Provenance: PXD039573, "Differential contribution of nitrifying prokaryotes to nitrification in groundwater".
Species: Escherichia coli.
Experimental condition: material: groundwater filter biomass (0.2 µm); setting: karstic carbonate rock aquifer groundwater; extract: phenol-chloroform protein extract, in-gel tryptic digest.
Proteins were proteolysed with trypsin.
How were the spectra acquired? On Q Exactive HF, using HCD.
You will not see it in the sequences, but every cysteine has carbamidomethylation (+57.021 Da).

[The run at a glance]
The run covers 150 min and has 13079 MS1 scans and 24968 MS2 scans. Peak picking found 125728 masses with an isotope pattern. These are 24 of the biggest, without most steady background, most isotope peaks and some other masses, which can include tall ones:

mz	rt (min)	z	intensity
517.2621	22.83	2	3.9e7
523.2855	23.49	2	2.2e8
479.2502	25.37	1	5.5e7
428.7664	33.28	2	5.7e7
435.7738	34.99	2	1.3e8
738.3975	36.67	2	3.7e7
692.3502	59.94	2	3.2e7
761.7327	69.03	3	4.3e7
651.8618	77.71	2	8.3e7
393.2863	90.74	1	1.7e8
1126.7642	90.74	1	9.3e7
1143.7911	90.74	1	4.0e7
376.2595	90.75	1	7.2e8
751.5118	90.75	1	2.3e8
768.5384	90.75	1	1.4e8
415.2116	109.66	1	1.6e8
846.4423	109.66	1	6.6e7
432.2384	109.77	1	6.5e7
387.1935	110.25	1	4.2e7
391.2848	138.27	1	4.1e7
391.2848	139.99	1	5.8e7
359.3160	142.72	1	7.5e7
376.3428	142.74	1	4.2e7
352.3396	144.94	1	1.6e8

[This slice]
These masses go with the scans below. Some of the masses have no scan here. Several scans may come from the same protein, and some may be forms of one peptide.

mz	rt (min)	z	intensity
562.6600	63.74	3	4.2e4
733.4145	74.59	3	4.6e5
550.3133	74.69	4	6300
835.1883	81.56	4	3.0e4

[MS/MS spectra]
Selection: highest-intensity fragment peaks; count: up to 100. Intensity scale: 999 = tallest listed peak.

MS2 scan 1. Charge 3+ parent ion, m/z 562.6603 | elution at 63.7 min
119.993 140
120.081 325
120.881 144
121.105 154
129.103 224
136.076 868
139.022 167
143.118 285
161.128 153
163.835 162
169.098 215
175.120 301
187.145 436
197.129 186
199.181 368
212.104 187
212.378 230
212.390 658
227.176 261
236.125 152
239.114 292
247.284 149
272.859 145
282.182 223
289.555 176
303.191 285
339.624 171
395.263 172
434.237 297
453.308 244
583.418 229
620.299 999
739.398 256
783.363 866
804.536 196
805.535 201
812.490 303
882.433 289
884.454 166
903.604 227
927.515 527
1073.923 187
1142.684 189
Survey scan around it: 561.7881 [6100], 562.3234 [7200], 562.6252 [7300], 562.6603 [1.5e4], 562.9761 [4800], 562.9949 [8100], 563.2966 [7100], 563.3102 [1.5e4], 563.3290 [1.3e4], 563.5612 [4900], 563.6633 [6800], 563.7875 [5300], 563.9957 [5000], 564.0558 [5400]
Ions assigned: 136.076 immonium Y, 169.098 b2, 175.120 y1, 197.129 b4-NH3^2+, 282.182 b3, 395.263 internal-PLAL, 434.237 y4, 620.299 y6, 783.363 y7, 804.536 b8, 805.535 b8 isotope, 882.433 y8, 903.604 b9
First choice: PALKPLALVYGEATSR - good, 90%

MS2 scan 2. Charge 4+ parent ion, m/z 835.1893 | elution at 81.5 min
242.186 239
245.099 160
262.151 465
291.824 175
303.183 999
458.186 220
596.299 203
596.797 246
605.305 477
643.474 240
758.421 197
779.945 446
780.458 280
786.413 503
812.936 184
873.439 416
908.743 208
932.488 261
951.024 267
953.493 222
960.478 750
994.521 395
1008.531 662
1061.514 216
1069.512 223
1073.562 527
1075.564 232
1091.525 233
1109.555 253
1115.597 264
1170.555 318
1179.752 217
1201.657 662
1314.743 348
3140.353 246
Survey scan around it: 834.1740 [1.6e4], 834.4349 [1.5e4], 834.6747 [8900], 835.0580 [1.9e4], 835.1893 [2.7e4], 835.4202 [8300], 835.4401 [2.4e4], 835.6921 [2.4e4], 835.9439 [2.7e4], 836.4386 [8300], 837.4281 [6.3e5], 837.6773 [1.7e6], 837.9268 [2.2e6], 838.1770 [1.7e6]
Ions assigned: 242.186 internal-IK, 262.151 y2, 458.186 internal-LDND, 596.299 b11-H2O^2+, 596.797 b11-NH3^2+, 605.305 b11^2+, 779.945 y14^2+, 786.413 y7, 873.439 y8, 951.024 y17^2+, 960.478 y9, 994.521 b9, 1008.531 y18^2+, 1073.562 y10, 1075.564 y29^3+, 1091.525 b10-NH3, 1115.597 y20^2+, 1201.657 y11, 1314.743 y12
First choice: IITHPNFNGNTLDNDIMLIKLSSPAT[+27.9949]LNSR - speculative, 25%; else IITHPNFNGNTLDNDIMLIKLSSPATLNS[+27.9949]R - speculative, 5%; else something else - fair, 70%
These differ only in where the modification sits.

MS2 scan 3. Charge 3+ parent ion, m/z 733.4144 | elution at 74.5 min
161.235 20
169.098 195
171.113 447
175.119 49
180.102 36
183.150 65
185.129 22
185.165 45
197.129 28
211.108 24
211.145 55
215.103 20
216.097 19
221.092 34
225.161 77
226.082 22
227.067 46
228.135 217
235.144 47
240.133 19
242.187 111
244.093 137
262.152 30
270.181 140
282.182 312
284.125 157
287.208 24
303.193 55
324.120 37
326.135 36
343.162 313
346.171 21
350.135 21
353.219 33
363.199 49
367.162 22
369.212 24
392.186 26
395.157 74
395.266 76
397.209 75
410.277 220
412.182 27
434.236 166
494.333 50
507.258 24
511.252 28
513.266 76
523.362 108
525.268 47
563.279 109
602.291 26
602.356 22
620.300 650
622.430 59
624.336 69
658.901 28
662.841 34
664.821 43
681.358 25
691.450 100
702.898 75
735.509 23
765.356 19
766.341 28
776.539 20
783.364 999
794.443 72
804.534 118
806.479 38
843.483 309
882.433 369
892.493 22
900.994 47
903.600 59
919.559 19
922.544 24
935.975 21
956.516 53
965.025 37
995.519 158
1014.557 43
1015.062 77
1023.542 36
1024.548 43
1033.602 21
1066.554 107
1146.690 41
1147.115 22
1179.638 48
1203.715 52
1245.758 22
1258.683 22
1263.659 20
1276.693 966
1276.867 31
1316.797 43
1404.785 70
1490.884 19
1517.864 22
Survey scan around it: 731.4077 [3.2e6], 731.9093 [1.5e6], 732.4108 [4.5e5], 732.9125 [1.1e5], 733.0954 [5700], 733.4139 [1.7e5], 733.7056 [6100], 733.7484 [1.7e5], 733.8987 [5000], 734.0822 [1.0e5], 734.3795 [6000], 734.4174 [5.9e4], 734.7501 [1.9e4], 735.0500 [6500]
Compared with scan 1, this peptide measures about 512.26 Da heavier. Shared peaks include scan 1's y1, y4, y6, y7 and y8. Moved by the same mass: scan 1's b2 to 681.358 (b7 here), b3 to 794.443 (b8 here), b8 to 1316.797 (b13 here).
Ions assigned: 169.098 internal-PA, 171.113 b2, 175.119 y1, 183.150 internal-PL-CO, 185.129 internal-AL, 211.145 internal-PL, 216.097 internal-QD-CO, 221.092 internal-YG, 228.135 internal-VQ, 242.187 a3, 244.093 internal-QD, 262.152 y2, 270.181 b3, 282.182 internal-PAL, 284.125 internal-DPA, 343.162 internal-VQD, 346.171 y3-NH3, 350.135 internal-YGE, 363.199 y3, 392.186 y7^2+, 395.266 internal-PLAL, 397.209 internal-DPAL, 410.277 internal-PALK, 412.182 internal-QDPA, 434.236 y4, 494.333 internal-PLALV, 513.266 b5, 525.268 y10-NH3^2+, 563.279 y5, 602.291 y6-H2O, 602.356 b12^2+, 620.300 y6, 658.901 b13^2+, 681.358 b7, 702.898 y13^2+, 765.356 y7-H2O, 766.341 y7-NH3, 783.364 y7, 794.443 b8, 843.483 y16^2+, 882.433 y8, 892.493 y17-NH3^2+, 900.994 y17^2+, 922.544 b9, 956.516 y18-NH3^2+, 965.025 y18^2+, 995.519 y9, 1014.557 y19^2+, 1015.062 y19^2+ isotope, 1066.554 y10, 1179.638 y11, 1203.715 b12, 1258.683 y12-H2O, 1276.693 y12, 1316.797 b13, 1404.785 y13, 1517.864 y14
First choice: AVVQDPALKPLALVYGEATSR - firm, 99%

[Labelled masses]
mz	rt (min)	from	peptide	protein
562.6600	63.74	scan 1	PALKPLALVYGEATSR	CA2 of Bos taurus, a contaminant
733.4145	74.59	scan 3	AVVQDPALKPLALVYGEATSR	CA2 of Bos taurus, a contaminant
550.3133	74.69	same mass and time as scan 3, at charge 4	AVVQDPALKPLALVYGEATSR	CA2 of Bos taurus, a contaminant
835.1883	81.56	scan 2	IITHPNFNGNTLDNDIMLIKLSSPAT[+27.9949]LNSR (only a guess)	Trypsin (P00761) of Sus scrofa, a contaminant, if the peptide is right

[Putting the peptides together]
- Scans 1 and 3: 2 peptides of Carbonic anhydrase 2 (CA2, P00921, Bos taurus), a common contaminant. These scans cover residues 37-57 of its 260 residues.